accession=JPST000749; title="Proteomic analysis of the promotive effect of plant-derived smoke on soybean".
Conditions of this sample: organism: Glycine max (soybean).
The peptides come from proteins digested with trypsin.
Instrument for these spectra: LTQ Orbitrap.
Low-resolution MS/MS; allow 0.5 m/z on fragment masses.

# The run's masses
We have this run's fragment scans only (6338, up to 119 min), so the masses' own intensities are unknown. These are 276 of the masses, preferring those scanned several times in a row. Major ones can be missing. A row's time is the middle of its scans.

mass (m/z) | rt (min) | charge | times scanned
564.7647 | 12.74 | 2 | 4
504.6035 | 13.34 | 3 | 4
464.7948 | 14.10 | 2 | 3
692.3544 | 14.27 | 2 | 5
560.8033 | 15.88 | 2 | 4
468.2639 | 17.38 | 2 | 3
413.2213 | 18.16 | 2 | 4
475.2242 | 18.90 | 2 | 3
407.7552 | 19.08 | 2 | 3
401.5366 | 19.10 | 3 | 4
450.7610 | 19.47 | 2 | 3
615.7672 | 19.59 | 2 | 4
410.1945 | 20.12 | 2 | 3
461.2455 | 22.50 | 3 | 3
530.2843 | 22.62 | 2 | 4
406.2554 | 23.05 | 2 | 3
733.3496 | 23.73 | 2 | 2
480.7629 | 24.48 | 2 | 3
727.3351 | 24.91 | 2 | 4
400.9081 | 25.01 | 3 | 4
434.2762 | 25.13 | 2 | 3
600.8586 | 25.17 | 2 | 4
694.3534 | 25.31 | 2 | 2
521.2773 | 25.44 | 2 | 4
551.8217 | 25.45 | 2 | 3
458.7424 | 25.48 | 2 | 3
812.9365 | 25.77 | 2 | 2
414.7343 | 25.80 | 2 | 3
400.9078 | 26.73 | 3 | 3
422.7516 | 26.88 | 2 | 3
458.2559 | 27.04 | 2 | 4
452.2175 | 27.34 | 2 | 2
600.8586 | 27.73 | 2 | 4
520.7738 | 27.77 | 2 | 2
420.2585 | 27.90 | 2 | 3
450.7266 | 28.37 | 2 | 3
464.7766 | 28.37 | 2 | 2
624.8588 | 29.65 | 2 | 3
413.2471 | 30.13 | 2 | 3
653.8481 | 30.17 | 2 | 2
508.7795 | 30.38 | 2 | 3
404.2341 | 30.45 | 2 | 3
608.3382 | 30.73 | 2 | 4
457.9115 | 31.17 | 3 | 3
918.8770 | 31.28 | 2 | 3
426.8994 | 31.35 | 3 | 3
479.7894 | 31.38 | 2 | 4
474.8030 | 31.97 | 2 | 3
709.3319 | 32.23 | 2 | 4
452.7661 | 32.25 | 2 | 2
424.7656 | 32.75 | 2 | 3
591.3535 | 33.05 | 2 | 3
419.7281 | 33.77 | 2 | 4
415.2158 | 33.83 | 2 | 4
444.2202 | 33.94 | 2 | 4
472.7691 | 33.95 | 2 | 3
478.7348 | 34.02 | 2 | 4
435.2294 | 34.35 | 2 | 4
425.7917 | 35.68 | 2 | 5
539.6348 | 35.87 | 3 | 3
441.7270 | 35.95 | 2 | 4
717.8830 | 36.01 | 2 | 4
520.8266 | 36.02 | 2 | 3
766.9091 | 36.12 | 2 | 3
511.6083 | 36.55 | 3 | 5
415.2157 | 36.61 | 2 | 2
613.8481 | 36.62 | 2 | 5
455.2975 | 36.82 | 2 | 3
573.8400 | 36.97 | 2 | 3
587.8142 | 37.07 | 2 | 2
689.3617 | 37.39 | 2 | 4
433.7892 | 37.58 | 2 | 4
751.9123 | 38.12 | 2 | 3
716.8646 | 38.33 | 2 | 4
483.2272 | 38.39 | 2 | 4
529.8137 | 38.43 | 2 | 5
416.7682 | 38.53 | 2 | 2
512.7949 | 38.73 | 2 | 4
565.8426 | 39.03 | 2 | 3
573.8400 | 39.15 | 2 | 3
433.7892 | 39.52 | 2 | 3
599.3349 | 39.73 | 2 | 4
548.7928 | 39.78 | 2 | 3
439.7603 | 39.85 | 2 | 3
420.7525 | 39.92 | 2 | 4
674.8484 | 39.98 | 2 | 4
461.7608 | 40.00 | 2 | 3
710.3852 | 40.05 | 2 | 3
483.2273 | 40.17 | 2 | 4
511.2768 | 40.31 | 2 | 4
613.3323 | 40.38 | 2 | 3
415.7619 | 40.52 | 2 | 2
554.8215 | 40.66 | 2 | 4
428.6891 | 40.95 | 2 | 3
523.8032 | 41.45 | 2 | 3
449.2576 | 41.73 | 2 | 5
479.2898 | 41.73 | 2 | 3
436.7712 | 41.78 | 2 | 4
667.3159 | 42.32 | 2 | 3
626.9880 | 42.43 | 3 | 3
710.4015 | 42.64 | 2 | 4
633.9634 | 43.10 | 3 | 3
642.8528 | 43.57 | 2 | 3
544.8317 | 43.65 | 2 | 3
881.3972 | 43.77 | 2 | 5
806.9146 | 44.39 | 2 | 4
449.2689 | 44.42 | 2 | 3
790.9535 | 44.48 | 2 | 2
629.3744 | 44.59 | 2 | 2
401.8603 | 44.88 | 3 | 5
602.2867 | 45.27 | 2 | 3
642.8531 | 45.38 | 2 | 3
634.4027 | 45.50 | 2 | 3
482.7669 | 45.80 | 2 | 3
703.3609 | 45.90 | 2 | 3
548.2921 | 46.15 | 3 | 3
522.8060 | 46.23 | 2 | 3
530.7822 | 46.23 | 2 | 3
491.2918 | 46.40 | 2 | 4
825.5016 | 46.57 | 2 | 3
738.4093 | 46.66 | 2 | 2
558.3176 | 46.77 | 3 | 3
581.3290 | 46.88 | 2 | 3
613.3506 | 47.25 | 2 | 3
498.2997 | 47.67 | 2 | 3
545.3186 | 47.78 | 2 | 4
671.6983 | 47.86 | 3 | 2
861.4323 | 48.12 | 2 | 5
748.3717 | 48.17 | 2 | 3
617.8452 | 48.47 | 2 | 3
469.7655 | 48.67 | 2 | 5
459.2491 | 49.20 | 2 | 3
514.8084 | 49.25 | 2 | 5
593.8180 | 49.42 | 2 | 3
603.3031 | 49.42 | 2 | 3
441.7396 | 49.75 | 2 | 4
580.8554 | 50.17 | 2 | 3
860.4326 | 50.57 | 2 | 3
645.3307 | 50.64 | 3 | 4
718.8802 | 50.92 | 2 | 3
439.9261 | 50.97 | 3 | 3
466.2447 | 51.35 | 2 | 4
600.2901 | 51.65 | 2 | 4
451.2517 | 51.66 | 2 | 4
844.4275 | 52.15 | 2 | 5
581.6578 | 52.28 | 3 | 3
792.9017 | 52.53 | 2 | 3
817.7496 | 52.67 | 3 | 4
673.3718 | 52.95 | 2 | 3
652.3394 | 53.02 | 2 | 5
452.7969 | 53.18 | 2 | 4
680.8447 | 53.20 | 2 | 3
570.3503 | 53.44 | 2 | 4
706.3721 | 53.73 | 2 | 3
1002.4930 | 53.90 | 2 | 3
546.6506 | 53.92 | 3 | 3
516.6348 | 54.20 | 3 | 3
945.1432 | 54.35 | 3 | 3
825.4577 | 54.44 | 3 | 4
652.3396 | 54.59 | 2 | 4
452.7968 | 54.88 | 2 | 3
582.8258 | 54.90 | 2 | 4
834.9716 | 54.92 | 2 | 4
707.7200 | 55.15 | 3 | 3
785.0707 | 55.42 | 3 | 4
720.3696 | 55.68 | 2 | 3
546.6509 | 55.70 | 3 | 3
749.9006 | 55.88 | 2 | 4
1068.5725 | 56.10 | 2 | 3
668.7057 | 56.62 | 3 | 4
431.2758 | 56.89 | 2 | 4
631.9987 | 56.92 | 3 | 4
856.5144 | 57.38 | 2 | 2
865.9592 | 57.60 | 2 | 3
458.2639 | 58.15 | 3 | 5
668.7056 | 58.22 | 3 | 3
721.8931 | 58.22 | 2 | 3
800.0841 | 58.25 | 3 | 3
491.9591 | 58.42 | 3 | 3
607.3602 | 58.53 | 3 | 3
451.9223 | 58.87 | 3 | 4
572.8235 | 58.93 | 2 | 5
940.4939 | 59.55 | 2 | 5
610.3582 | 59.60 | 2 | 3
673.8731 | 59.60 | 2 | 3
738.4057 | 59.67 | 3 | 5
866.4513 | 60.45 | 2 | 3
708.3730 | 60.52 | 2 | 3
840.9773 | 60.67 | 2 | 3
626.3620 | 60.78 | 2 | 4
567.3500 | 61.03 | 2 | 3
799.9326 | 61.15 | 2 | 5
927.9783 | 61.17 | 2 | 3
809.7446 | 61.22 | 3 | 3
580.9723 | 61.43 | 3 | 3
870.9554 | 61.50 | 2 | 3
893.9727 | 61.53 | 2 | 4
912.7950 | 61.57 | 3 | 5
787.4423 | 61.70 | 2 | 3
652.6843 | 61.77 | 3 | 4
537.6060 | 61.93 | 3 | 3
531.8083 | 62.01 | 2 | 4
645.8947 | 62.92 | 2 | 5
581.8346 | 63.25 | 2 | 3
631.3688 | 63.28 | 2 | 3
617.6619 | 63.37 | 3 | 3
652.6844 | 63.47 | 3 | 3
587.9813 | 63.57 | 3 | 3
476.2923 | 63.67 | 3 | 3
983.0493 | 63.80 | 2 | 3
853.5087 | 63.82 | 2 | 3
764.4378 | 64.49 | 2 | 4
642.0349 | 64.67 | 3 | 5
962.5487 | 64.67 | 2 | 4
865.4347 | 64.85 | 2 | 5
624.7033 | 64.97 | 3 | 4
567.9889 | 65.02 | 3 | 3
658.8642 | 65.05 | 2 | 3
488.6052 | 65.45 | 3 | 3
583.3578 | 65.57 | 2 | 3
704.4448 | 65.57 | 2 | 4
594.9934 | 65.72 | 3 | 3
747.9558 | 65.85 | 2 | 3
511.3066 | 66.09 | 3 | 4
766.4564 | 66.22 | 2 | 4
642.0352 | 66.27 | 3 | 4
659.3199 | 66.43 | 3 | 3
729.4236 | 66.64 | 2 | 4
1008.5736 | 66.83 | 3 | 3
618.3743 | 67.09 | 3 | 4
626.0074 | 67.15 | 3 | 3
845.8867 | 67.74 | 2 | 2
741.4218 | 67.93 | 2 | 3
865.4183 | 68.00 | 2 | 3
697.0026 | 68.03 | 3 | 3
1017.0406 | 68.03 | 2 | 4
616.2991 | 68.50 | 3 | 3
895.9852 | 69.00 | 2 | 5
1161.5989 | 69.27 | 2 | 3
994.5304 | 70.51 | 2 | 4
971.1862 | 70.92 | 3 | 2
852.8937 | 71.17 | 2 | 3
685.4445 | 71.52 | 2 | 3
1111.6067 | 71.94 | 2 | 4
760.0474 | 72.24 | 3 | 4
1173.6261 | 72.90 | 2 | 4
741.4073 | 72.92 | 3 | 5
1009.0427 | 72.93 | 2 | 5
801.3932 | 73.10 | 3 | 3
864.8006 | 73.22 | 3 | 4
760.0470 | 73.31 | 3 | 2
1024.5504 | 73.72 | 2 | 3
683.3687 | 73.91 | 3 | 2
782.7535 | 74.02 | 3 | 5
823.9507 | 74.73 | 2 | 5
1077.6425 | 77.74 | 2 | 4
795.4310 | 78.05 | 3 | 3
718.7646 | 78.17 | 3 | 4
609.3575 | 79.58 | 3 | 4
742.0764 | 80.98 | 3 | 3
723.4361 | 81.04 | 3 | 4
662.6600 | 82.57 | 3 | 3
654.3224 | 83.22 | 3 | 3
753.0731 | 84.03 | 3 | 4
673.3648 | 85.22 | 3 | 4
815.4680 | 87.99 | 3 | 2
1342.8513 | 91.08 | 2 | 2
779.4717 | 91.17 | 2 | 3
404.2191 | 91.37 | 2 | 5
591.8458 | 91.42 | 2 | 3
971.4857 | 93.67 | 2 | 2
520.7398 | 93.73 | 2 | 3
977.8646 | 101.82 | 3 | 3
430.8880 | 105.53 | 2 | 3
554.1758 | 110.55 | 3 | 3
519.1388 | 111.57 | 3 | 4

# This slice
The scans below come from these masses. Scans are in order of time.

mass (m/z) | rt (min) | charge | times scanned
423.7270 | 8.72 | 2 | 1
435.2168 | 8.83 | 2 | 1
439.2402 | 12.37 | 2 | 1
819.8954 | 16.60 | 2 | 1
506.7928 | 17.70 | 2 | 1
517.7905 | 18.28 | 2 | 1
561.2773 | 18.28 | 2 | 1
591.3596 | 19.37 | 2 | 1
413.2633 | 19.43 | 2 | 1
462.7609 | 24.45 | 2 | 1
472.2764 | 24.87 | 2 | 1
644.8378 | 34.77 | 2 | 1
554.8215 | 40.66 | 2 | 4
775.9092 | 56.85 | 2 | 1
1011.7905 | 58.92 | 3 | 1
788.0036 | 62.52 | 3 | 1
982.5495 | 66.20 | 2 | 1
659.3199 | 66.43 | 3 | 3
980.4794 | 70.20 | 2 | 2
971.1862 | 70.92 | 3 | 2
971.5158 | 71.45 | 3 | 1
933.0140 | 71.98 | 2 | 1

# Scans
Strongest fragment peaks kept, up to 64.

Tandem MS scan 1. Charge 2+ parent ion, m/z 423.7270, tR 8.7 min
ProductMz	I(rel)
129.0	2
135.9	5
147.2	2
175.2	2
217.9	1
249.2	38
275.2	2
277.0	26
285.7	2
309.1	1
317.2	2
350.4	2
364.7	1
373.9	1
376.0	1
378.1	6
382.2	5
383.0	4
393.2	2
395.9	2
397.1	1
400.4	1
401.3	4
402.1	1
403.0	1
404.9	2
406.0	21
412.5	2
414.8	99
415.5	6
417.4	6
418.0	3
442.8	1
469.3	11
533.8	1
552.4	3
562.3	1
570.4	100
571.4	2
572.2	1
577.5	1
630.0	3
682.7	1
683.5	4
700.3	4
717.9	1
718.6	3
Ranked matches:
#1 YLTGHGAK (99%)
Identified fragments: {"y6": 570.4, "precursor-H2O++": 414.8, "a2": 249.2, "b2": 277.0, "y5": 469.3, "b3": 378.1, "b4-H2O": 417.4, "b7": 700.3, "y7": 683.5, "y6-H2O": 552.4, "y3": 275.2, "y6 isotope": 571.4}

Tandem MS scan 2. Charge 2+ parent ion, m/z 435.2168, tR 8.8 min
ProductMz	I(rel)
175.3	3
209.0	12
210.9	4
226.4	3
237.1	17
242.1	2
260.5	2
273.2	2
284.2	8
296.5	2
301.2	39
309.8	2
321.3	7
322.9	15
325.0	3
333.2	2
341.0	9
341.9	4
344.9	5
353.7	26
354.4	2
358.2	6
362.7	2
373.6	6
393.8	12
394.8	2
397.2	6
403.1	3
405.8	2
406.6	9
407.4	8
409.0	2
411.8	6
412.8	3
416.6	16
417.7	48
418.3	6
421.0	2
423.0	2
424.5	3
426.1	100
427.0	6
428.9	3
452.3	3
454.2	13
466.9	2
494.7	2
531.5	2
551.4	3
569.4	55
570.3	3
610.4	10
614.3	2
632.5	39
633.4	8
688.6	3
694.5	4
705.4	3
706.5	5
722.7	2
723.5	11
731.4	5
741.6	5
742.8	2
Ranked matches:
#1 YHDGHLK (99%)
Identified fragments: {"precursor-H2O++": 426.1, "y5": 569.4, "b2": 301.2, "b4++": 237.1, "y4": 454.2, "b6": 723.5, "b5": 610.4, "y3": 397.2, "y6": 706.5, "y5 isotope": 570.3, "y5-H2O": 551.4, "b6-H2O": 705.4}

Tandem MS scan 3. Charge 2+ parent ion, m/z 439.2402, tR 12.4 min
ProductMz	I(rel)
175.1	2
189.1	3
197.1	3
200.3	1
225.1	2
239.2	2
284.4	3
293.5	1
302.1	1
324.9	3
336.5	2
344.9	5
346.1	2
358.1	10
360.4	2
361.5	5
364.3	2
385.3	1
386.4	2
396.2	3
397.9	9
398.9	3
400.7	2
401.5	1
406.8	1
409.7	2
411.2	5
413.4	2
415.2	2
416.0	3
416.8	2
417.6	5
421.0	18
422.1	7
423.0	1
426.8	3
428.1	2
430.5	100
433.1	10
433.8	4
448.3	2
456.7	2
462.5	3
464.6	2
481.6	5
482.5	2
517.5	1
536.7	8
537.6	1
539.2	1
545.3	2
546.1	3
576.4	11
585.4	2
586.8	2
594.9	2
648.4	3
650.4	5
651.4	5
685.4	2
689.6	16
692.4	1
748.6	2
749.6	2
Ranked matches:
#1 STINTSVR (98%)
Identified fragments: {"precursor-H2O++": 430.5, "y6": 689.6, "y5": 576.4, "y3": 361.5, "y4": 462.5, "b3-H2O": 284.4, "b2": 189.1, "y1": 175.1}

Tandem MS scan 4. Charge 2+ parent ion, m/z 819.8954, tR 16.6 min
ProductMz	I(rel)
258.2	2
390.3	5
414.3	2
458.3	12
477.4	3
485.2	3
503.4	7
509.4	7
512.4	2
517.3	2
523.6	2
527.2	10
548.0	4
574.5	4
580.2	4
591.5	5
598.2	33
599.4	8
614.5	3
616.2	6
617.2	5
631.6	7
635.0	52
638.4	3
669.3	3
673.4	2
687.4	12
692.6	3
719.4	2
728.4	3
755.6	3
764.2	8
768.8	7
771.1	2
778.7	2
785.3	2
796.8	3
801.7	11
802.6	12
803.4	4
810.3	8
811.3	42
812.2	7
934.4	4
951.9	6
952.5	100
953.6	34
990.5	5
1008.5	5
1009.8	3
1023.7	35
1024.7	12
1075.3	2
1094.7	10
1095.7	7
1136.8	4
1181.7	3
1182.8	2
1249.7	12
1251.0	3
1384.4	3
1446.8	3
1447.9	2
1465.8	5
Ranked matches:
#1 [Acetyl]-AAADSSAAPSHQLSQR (99%)
Identified fragments: {"y8": 952.5, "y12++": 635.0, "precursor-H2O++": 811.3, "y9": 1023.7, "y8 isotope": 953.6, "b13": 1249.7, "b8": 687.4, "y9 isotope": 1024.7, "b5": 458.3, "b6-H2O": 527.2, "y10": 1094.7, "y4": 503.4, "y5": 631.6, "y10 isotope": 1095.7, "y11++": 591.5, "y3": 390.3, "b11": 1008.5, "b11-H2O": 990.5, "b12": 1136.8, "y10++": 548.0, "y13++": 692.6, "b8-H2O": 669.3, "b15-H2O": 1446.8, "y11": 1181.7, "y9++": 512.4, "a6": 517.3, "y11 isotope": 1182.8, "b15-H2O isotope": 1447.9}

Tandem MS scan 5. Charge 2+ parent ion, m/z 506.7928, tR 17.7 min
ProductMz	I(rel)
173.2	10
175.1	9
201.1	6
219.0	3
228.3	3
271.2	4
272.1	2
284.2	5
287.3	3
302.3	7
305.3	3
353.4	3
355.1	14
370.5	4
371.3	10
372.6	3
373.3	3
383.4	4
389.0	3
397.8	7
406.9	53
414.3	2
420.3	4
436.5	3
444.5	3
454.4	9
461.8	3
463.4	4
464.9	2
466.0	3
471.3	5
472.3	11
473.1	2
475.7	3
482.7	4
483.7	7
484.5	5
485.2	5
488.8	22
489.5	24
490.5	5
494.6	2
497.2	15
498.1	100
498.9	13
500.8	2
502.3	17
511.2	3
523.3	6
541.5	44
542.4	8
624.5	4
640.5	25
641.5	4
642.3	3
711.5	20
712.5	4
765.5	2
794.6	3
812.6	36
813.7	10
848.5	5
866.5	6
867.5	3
Ranked matches:
#1 SLTAVGISHK (99%)
Identified fragments: {"precursor-H2O++": 498.1, "y8++": 406.9, "y5": 541.5, "y8": 812.6, "y6": 640.5, "y7": 711.5, "b5": 472.3, "a2": 173.2, "y3": 371.3, "y8 isotope": 813.7, "b5-H2O": 454.4, "y5 isotope": 542.4, "b3": 302.3, "y5-H2O": 523.3, "b9": 866.5, "b9-H2O": 848.5, "y7 isotope": 712.5, "b7-H2O": 624.5, "y6 isotope": 641.5, "b4": 373.3, "y8-H2O": 794.6, "b9 isotope": 867.5, "b5 isotope": 473.1}

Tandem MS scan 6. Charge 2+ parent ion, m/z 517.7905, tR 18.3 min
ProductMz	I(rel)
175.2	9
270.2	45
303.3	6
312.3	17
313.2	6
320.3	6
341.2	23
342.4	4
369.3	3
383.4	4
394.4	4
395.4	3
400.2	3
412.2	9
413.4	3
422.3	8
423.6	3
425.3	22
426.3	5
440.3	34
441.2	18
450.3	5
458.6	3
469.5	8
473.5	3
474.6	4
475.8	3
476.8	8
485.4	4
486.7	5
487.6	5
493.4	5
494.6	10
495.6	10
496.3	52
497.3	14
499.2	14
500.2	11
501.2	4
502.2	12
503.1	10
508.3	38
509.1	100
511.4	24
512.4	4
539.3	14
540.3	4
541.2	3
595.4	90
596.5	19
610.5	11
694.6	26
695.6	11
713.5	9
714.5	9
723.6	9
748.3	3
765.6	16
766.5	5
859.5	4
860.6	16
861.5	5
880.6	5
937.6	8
Ranked matches:
#1 PGDAVVALHR (99%)
Identified fragments: {"precursor-H2O++": 509.1, "y5": 595.4, "y4": 496.3, "b3": 270.2, "b5": 440.3, "y6": 694.6, "b4": 341.2, "y3": 425.3, "y5 isotope": 596.5, "y2": 312.3, "b9": 860.6, "y7": 765.6, "y4 isotope": 497.3, "b6": 539.3, "b7": 610.5, "y6 isotope": 695.6, "y1": 175.2, "b8": 723.6, "b5-H2O": 422.3, "y9": 937.6, "y9++": 469.5, "b9 isotope": 861.5, "y3 isotope": 426.3, "y8": 880.6, "y7 isotope": 766.5, "y7++": 383.4, "b6 isotope": 540.3}

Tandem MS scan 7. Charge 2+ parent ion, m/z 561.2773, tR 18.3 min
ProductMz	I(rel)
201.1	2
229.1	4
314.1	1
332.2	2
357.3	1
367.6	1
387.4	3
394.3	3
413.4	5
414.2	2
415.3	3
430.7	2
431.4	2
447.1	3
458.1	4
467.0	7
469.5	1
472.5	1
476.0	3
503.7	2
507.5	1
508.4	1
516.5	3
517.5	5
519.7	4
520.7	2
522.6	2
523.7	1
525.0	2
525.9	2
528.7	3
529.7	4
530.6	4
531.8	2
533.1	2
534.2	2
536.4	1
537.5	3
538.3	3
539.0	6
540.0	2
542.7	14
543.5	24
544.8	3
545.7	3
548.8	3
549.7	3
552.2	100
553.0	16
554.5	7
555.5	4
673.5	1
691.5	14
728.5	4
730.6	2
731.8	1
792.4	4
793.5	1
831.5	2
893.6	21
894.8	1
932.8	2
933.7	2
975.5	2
Ranked matches:
#1 VETTPFDGQK (99%)
Identified fragments: {"precursor-H2O++": 552.2, "y8": 893.6, "y6": 691.5, "b4-H2O": 413.4, "b2": 229.1, "y7": 792.4, "b9": 975.5, "a2": 201.1, "y8 isotope": 894.8, "y7 isotope": 793.5}

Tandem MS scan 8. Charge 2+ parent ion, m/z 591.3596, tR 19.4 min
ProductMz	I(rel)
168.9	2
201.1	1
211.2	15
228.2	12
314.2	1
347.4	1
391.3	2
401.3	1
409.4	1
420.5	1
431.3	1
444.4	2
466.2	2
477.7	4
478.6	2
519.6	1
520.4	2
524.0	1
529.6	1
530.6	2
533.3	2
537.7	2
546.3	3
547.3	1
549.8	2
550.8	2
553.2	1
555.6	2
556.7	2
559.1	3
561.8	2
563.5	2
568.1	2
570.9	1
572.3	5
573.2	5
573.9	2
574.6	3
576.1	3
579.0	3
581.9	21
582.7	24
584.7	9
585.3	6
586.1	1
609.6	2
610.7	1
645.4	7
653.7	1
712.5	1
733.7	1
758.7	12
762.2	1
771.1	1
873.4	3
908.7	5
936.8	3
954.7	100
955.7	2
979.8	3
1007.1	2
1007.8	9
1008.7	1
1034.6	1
Ranked matches:
#1 ARPVLVNSAVR (99%)
Identified fragments: {"y9": 954.7, "precursor-H2O++": 582.7, "b2-NH3": 211.2, "b2": 228.2, "y7": 758.7, "b10": 1007.8, "y6": 645.4, "b9": 908.7, "a10": 979.8, "y5": 546.3, "y9-H2O": 936.8, "b5": 537.7, "b5-NH3": 520.4, "y9 isotope": 955.7, "b10 isotope": 1008.7}

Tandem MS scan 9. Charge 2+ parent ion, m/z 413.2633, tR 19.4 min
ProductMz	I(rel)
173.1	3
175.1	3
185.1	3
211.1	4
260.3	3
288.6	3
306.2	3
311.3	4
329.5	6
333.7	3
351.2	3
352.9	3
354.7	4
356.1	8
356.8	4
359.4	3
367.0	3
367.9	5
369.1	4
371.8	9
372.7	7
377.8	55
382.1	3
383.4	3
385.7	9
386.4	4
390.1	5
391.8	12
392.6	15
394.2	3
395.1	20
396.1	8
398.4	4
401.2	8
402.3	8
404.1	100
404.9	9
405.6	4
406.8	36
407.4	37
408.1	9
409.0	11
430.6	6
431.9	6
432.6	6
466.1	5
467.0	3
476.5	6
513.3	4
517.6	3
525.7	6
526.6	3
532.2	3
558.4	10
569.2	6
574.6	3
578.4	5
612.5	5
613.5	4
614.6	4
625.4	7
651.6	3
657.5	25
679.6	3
Ranked matches:
#1 APVQAVIK (98%)
Identified fragments: {"precursor-H2O++": 404.1, "y7++": 377.8, "y6": 657.5, "y5": 558.4, "y3": 359.4, "b7": 679.6, "y2": 260.3}

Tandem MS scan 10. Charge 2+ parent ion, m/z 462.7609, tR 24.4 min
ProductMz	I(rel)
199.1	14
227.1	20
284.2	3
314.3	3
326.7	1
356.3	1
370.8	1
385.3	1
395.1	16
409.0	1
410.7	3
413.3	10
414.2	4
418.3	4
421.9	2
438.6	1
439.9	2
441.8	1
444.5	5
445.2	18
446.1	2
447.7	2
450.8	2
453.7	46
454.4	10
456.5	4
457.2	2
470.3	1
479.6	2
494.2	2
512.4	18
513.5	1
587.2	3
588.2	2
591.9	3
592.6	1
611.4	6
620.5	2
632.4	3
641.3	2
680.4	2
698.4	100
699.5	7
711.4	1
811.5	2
Ranked matches:
#1 IISVVEGHA (99%)
Identified fragments: {"y7": 698.4, "precursor-H2O++": 453.7, "y2 or b2": 227.1, "y5 or b5": 512.4, "y4-H2O or b4-H2O": 395.1, "a2": 199.1, "b4 or y4": 413.3, "y7 isotope": 699.5, "y6": 611.4, "b3": 314.3, "y3": 284.2}

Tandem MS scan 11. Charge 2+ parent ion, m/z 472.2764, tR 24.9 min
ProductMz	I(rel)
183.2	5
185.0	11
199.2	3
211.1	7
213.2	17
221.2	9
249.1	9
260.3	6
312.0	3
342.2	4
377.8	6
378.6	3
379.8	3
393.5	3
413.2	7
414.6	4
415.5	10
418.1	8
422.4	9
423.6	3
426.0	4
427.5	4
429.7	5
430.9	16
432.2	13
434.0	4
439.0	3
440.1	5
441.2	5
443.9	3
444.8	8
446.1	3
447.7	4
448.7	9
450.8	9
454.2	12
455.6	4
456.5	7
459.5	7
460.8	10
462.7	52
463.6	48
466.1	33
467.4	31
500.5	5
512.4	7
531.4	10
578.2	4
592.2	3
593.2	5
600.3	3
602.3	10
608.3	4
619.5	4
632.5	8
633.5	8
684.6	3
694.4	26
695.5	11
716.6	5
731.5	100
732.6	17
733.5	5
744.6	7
Ranked matches:
#1 IVEAVGDLK (99%)
Identified fragments: {"y7": 731.5, "b2": 213.2, "y7 isotope": 732.6, "y4": 432.2, "a2": 185.0, "y5": 531.4, "y6": 602.3, "b4": 413.2, "b5": 512.4, "y2": 260.3, "b3": 342.2}

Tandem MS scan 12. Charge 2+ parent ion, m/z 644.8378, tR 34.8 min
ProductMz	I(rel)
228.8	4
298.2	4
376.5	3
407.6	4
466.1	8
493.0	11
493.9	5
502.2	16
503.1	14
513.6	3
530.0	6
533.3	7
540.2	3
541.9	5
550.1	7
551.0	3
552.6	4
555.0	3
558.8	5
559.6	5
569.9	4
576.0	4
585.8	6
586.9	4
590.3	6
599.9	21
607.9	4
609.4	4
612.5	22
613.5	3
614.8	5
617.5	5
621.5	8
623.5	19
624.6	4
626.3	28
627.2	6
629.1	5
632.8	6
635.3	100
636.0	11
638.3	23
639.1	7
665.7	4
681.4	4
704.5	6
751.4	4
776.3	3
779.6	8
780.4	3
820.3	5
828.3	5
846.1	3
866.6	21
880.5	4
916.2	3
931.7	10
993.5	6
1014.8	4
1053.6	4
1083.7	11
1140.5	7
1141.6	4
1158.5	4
Ranked matches:
#1 GLLHSDQELFK as its M+2 isotope (90%)
Identified fragments: {"precursor-H2O++": 635.3, "y7": 866.6, "b6": 623.5, "y8++": 502.2, "y6": 779.6, "b9": 993.5, "b6 isotope": 624.6, "b8": 880.5, "b7": 751.4, "y3": 407.6, "y6 isotope": 780.4}

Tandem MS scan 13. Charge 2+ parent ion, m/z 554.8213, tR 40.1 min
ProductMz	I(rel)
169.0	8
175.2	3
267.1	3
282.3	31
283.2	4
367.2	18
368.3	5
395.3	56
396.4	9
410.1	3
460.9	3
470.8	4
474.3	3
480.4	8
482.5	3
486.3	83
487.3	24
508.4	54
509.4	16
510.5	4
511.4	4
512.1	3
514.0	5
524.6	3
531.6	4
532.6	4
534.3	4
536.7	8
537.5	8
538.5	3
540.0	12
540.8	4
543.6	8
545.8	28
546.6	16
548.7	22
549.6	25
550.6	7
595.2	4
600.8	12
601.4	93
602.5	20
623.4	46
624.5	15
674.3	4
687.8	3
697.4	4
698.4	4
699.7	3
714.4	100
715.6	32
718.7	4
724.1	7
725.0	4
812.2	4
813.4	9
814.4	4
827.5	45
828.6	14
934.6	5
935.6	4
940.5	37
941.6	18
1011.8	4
Ranked matches:
#1 PALLIDPVDR (99%)
Identified fragments: {"y6": 714.4, "y5": 601.4, "y4": 486.3, "b4": 395.3, "b5": 508.4, "b6": 623.4, "y7": 827.5, "y8": 940.5, "y6 isotope": 715.6, "b3": 282.3, "precursor-H2O++": 545.8, "y4 isotope": 487.3, "y5 isotope": 602.5, "a4": 367.2, "y8 isotope": 941.6, "b5 isotope": 509.4, "b6 isotope": 624.5, "y7 isotope": 828.6, "b4 isotope": 396.4, "a5": 480.4, "b2": 169.0, "b9": 934.6, "y8++": 470.8, "y6-NH3": 697.4, "y1": 175.2}

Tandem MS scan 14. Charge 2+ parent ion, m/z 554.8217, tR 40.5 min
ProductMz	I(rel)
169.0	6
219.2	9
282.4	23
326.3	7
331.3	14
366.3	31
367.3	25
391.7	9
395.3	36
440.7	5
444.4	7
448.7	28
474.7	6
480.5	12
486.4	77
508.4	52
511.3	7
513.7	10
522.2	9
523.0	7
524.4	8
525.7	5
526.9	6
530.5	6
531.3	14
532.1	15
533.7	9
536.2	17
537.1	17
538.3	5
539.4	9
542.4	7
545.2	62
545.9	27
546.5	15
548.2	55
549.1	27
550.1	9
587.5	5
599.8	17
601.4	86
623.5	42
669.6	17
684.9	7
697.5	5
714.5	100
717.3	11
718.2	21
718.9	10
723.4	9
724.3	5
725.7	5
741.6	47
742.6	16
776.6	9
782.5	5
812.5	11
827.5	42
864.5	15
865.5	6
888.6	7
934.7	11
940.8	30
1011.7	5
The same precursor as scan 13 and at about the same time. Recurring here: that scan's b4, b5, b6, b9, y4, y5, y6 and y7.
Ranked matches:
#1 PALLIDPVDR (99%)
Identified fragments: {"y6": 714.5, "y5": 601.4, "y4": 486.4, "b5": 508.4, "y7": 827.5, "b6": 623.5, "b4": 395.3, "precursor-H2O++": 545.9, "b3": 282.4, "b9": 934.7, "y9": 1011.7, "y6-NH3": 697.5}

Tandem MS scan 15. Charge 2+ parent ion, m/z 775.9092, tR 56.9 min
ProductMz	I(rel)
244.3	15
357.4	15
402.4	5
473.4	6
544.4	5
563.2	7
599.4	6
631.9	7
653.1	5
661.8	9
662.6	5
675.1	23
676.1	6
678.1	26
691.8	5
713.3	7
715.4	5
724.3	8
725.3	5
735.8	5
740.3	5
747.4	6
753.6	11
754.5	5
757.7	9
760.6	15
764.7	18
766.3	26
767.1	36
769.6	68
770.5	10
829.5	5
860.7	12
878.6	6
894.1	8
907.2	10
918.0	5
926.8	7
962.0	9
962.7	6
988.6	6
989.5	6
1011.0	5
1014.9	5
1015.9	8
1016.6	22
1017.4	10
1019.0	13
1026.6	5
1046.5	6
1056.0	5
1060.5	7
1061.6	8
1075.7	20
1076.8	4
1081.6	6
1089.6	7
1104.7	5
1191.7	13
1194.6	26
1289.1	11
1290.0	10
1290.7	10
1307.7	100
Ranked matches:
#1 VFISDEFNELLPK (99%)
Identified fragments: {"b11": 1307.7, "precursor-H2O++": 767.1, "b10": 1194.6, "y3": 357.4, "y2": 244.3, "y10": 1191.7, "y7": 860.7, "b11-NH3": 1290.7, "y5": 599.4, "b9": 1081.6, "y11++": 653.1, "y9": 1104.7, "b5-H2O": 544.4}

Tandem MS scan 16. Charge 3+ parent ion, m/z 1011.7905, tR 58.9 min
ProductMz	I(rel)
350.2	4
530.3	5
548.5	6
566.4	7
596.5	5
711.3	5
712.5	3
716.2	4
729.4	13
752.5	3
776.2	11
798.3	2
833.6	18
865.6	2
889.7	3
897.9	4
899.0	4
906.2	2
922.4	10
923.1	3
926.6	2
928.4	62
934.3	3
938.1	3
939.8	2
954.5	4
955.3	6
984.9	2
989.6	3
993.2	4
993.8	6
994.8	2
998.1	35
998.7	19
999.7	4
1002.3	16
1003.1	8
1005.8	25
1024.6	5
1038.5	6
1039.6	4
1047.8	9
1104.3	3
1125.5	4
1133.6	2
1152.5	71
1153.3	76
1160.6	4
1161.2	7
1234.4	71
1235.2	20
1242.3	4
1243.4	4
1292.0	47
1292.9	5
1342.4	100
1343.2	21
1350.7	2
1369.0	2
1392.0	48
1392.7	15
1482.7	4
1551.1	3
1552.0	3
Ranked matches:
#1 SYVTDYPIVSIEDPFDQDDWEHYAK as its M+1 isotope (99%)
Identified fragments: {"y22++": 1342.4, "y20++": 1234.4, "y19++": 1152.5, "y23+++": 928.4, "y23++": 1392.0, "y21++": 1292.0, "y16++": 998.1, "precursor-H2O+++": 1005.8, "y13++ or y6": 833.6, "b6": 729.4, "y12++": 776.2, "y23-H2O+++ or b8-NH3": 922.4, "y17++": 1047.8, "b5": 566.4, "b6-H2O": 711.3, "y9++": 596.5, "b10": 1125.5, "b3": 350.2, "y15++": 954.5, "b13": 1482.7, "y14++": 897.9, "b6-H2O isotope": 712.5, "y18++": 1104.3}

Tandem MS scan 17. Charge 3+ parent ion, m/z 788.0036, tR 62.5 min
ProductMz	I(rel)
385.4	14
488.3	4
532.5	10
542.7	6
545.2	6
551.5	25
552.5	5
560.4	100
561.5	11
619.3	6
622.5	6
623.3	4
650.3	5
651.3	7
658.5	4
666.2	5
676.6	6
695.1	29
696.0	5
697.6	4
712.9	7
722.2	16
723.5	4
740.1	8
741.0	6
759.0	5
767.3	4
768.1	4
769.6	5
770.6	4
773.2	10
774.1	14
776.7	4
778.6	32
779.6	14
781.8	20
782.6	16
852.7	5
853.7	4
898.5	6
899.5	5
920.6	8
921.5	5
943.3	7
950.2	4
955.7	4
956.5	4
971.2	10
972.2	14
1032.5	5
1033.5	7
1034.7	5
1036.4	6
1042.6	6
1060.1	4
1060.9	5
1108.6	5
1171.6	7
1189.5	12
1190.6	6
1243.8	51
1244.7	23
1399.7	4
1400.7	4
Ranked matches: no reliable match

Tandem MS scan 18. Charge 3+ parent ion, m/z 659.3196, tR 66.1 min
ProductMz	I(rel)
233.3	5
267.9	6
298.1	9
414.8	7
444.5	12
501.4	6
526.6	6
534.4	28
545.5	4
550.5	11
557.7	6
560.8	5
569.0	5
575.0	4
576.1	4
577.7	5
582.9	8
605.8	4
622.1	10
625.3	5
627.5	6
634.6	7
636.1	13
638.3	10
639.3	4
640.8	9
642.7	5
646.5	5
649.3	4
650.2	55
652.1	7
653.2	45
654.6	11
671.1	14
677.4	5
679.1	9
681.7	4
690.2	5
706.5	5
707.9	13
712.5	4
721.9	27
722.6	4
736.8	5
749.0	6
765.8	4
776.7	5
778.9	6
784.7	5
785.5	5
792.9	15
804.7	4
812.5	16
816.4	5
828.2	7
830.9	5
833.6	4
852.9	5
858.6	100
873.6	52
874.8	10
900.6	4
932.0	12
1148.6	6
Ranked matches:
#1 LFMLDYHDIFM[Oxidation]PYVR (75%)
#2 LFM[Oxidation]LDYHDIFMPYVR (25%)
Same sequence; the site is what is uncertain.
Identified fragments (top candidate): {"y13++": 858.6, "precursor-H2O+++": 653.2, "y4": 534.4, "b11++": 721.9, "y12++": 792.9, "y14++": 932.0, "y10++": 679.1, "b9": 1148.6, "b9++": 575.0}

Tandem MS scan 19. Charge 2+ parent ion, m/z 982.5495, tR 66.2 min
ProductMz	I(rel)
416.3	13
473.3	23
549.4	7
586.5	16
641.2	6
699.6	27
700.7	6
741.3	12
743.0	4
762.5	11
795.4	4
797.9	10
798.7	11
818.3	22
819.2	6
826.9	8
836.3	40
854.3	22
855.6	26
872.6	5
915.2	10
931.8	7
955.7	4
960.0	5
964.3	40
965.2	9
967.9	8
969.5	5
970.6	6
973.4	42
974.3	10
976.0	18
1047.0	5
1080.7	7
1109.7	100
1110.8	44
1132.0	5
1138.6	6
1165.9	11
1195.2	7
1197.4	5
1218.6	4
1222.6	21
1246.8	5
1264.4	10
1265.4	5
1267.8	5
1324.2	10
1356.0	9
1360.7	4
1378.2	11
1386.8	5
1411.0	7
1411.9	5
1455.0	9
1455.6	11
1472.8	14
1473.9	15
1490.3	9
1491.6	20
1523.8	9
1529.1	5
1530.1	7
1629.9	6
Ranked matches:
#1 YFELSTLPTLVIIGPDGK as its M+1 isotope (90%)
Identified fragments: {"y11": 1109.7, "y11 isotope": 1110.8, "precursor-H2O++": 973.4, "b7-H2O": 836.3, "y7": 699.6, "y5": 473.3, "y16-H2O++": 818.3, "b7": 854.3, "y12": 1222.6, "y6": 586.5, "b13-H2O": 1472.8, "y4": 416.3, "b6": 741.3, "b10": 1165.9, "y15++": 762.5, "y8": 798.7, "y15": 1523.8, "b14-H2O": 1530.1, "y14": 1411.0, "y7 isotope": 700.7, "b11-H2O": 1246.8, "y14 isotope": 1411.9}

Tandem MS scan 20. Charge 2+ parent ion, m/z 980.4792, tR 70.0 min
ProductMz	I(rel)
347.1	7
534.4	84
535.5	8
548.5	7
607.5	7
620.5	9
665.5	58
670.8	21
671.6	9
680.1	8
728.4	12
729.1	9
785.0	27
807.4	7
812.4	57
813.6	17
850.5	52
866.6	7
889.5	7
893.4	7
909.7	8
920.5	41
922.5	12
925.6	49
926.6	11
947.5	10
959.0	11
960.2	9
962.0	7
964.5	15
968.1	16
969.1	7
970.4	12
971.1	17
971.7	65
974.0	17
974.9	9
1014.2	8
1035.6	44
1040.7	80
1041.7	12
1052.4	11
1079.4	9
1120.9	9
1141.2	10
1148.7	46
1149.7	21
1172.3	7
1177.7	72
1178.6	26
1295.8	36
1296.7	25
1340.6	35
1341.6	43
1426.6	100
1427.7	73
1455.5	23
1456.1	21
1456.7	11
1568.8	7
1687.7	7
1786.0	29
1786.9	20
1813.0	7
Ranked matches:
#1 LFMLDYHDIFMPYVR (99%)
Identified fragments: {"b11": 1426.6, "y4": 534.4, "y8": 1040.7, "b11 isotope": 1427.7, "y9": 1177.7, "precursor-H2O++": 971.7, "y5": 665.5, "y6": 812.4, "y13++": 850.5, "y7": 925.6, "b9": 1148.7, "b8": 1035.6, "b7": 920.5, "b10": 1295.8, "y10": 1340.6, "b14": 1786.0, "y12++": 785.0, "y9 isotope": 1178.6, "b10 isotope": 1296.7, "b9 isotope": 1149.7, "y10++": 670.8, "b14 isotope": 1786.9, "y6 isotope": 813.6, "y8 isotope": 1041.7, "y11++": 728.4, "y7 isotope": 926.6, "b5": 620.5, "y4 isotope": 535.5, "y12": 1568.8, "b14++": 893.4}

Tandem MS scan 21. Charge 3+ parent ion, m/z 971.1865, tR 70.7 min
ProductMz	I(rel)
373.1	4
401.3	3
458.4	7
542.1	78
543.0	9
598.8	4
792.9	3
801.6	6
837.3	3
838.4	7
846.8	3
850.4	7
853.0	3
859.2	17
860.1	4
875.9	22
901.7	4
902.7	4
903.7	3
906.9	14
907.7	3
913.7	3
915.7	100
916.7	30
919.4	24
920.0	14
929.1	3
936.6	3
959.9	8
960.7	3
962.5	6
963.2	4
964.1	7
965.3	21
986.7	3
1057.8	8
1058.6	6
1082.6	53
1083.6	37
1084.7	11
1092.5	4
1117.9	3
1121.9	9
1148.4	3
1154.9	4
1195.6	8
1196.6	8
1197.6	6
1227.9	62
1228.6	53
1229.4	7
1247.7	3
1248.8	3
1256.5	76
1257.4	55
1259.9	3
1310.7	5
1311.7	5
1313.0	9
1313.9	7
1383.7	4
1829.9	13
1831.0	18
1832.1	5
Ranked matches:
#1 GVMLGPDQPVILHMLDIPPAAESLNGVK (99%)
Identified fragments: {"b17++": 915.7, "y11++": 542.1, "y24++": 1256.5, "y23++": 1227.9, "y11": 1082.6, "y26+++": 919.4, "y25+++": 875.9, "precursor-H2O+++": 965.3, "b17 isotope": 1831.0, "b16++": 859.2, "b17-NH3++ or b17-H2O++": 906.9, "b17": 1829.9, "y21++": 1121.9, "y25++": 1313.0, "y12": 1195.6, "y20++": 1057.8, "b18++": 964.1, "b15++": 801.6, "y13": 1310.7, "a4": 373.1, "b4": 401.3}

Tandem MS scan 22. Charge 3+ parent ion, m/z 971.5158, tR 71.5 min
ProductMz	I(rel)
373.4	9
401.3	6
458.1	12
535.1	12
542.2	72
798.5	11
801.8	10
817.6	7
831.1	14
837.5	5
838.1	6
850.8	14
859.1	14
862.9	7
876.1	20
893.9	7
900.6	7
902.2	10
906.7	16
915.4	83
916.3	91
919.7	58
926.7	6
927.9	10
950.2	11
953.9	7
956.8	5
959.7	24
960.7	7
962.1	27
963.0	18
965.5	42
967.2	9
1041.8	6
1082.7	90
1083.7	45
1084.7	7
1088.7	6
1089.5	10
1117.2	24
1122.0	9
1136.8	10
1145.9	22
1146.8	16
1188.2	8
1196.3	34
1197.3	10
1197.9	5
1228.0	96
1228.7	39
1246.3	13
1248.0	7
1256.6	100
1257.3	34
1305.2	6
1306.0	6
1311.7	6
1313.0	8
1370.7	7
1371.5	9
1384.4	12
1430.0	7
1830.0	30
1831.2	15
Compared with scan 21, the neutral mass is about 0.99 Da heavier. Recurring here: that scan's b17, b17++, y11++, y21++, y23++, y24++, y25+++ and y26+++.
Ranked matches:
#1 GVMLGPDQPVILHMLDIPPAAESLN[Deamidated]GVK (75%)
Identified fragments: {"y24++": 1256.6, "y23++": 1228.0, "b17++": 915.4, "y11++": 542.2, "y26+++": 919.7, "precursor-H2O+++": 965.5, "b17": 1830.0, "y25+++": 876.1, "b17-H2O++": 906.7, "b17 isotope": 1831.2, "b16++": 859.1, "b5": 458.1, "b8": 798.5, "b11-H2O": 1089.5, "b15++": 801.8, "y21++": 1122.0, "y13": 1311.7, "b25++": 1306.0}

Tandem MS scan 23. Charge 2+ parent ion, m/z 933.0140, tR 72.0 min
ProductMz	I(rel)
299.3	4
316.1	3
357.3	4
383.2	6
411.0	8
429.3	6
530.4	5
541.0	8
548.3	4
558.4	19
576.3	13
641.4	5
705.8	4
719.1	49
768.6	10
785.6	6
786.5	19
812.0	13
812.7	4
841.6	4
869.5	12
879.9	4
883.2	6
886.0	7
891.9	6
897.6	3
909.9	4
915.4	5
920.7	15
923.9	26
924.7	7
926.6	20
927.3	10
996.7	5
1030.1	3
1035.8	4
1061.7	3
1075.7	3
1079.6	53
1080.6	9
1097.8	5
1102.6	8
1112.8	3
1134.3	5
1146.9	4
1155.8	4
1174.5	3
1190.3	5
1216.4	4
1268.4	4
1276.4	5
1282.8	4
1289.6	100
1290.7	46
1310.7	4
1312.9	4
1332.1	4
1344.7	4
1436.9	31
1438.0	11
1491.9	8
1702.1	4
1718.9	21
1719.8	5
Ranked matches:
#1 IESVFPLPISNFFQVK (50%)
#2 IESVFPLPLSNFFQVK (50%)
The I/L forms fit the peaks equally well.
Identified fragments (top candidate): {"y11": 1289.6, "y9": 1079.6, "y12++": 719.1, "y11 isotope": 1290.7, "y12": 1436.9, "precursor-H2O++": 923.9, "b15": 1718.9, "b5-H2O": 558.4, "b7": 786.5, "y14++": 812.0, "b5": 576.3, "y7": 869.5, "y12 isotope": 1438.0, "y13++ or b7-H2O": 768.6, "y9 isotope": 1080.6, "b13": 1491.9, "b4": 429.3, "b9": 996.7, "b15 isotope": 1719.8, "a5": 548.3, "b12": 1344.7, "y3-NH3": 357.3, "y9-H2O": 1061.7}

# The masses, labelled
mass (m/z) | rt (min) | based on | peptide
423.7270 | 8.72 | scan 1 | YLTGHGAK
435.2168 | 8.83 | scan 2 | YHDGHLK
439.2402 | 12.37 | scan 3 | STINTSVR
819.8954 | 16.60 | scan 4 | [Acetyl]-AAADSSAAPSHQLSQR
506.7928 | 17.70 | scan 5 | SLTAVGISHK
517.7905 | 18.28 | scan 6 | PGDAVVALHR
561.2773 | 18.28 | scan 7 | VETTPFDGQK
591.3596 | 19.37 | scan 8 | ARPVLVNSAVR
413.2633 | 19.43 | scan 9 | APVQAVIK
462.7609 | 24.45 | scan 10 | IISVVEGHA
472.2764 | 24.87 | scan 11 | IVEAVGDLK
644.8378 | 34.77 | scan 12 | GLLHSDQELFK as its M+2 isotope
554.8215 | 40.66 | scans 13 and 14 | PALLIDPVDR
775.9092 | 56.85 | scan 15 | VFISDEFNELLPK
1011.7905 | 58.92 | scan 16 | SYVTDYPIVSIEDPFDQDDWEHYAK as its M+1 isotope
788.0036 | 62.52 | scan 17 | unknown
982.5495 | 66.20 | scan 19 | YFELSTLPTLVIIGPDGK as its M+1 isotope
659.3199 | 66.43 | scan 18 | LFMLDYHDIFM[Oxidation]PYVR (site uncertain)
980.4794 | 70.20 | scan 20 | LFMLDYHDIFMPYVR
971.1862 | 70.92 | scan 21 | GVMLGPDQPVILHMLDIPPAAESLNGVK
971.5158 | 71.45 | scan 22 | GVMLGPDQPVILHMLDIPPAAESLN[Deamidated]GVK (uncertain)
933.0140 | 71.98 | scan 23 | IESVFPLPISNFFQVK (I or L uncertain)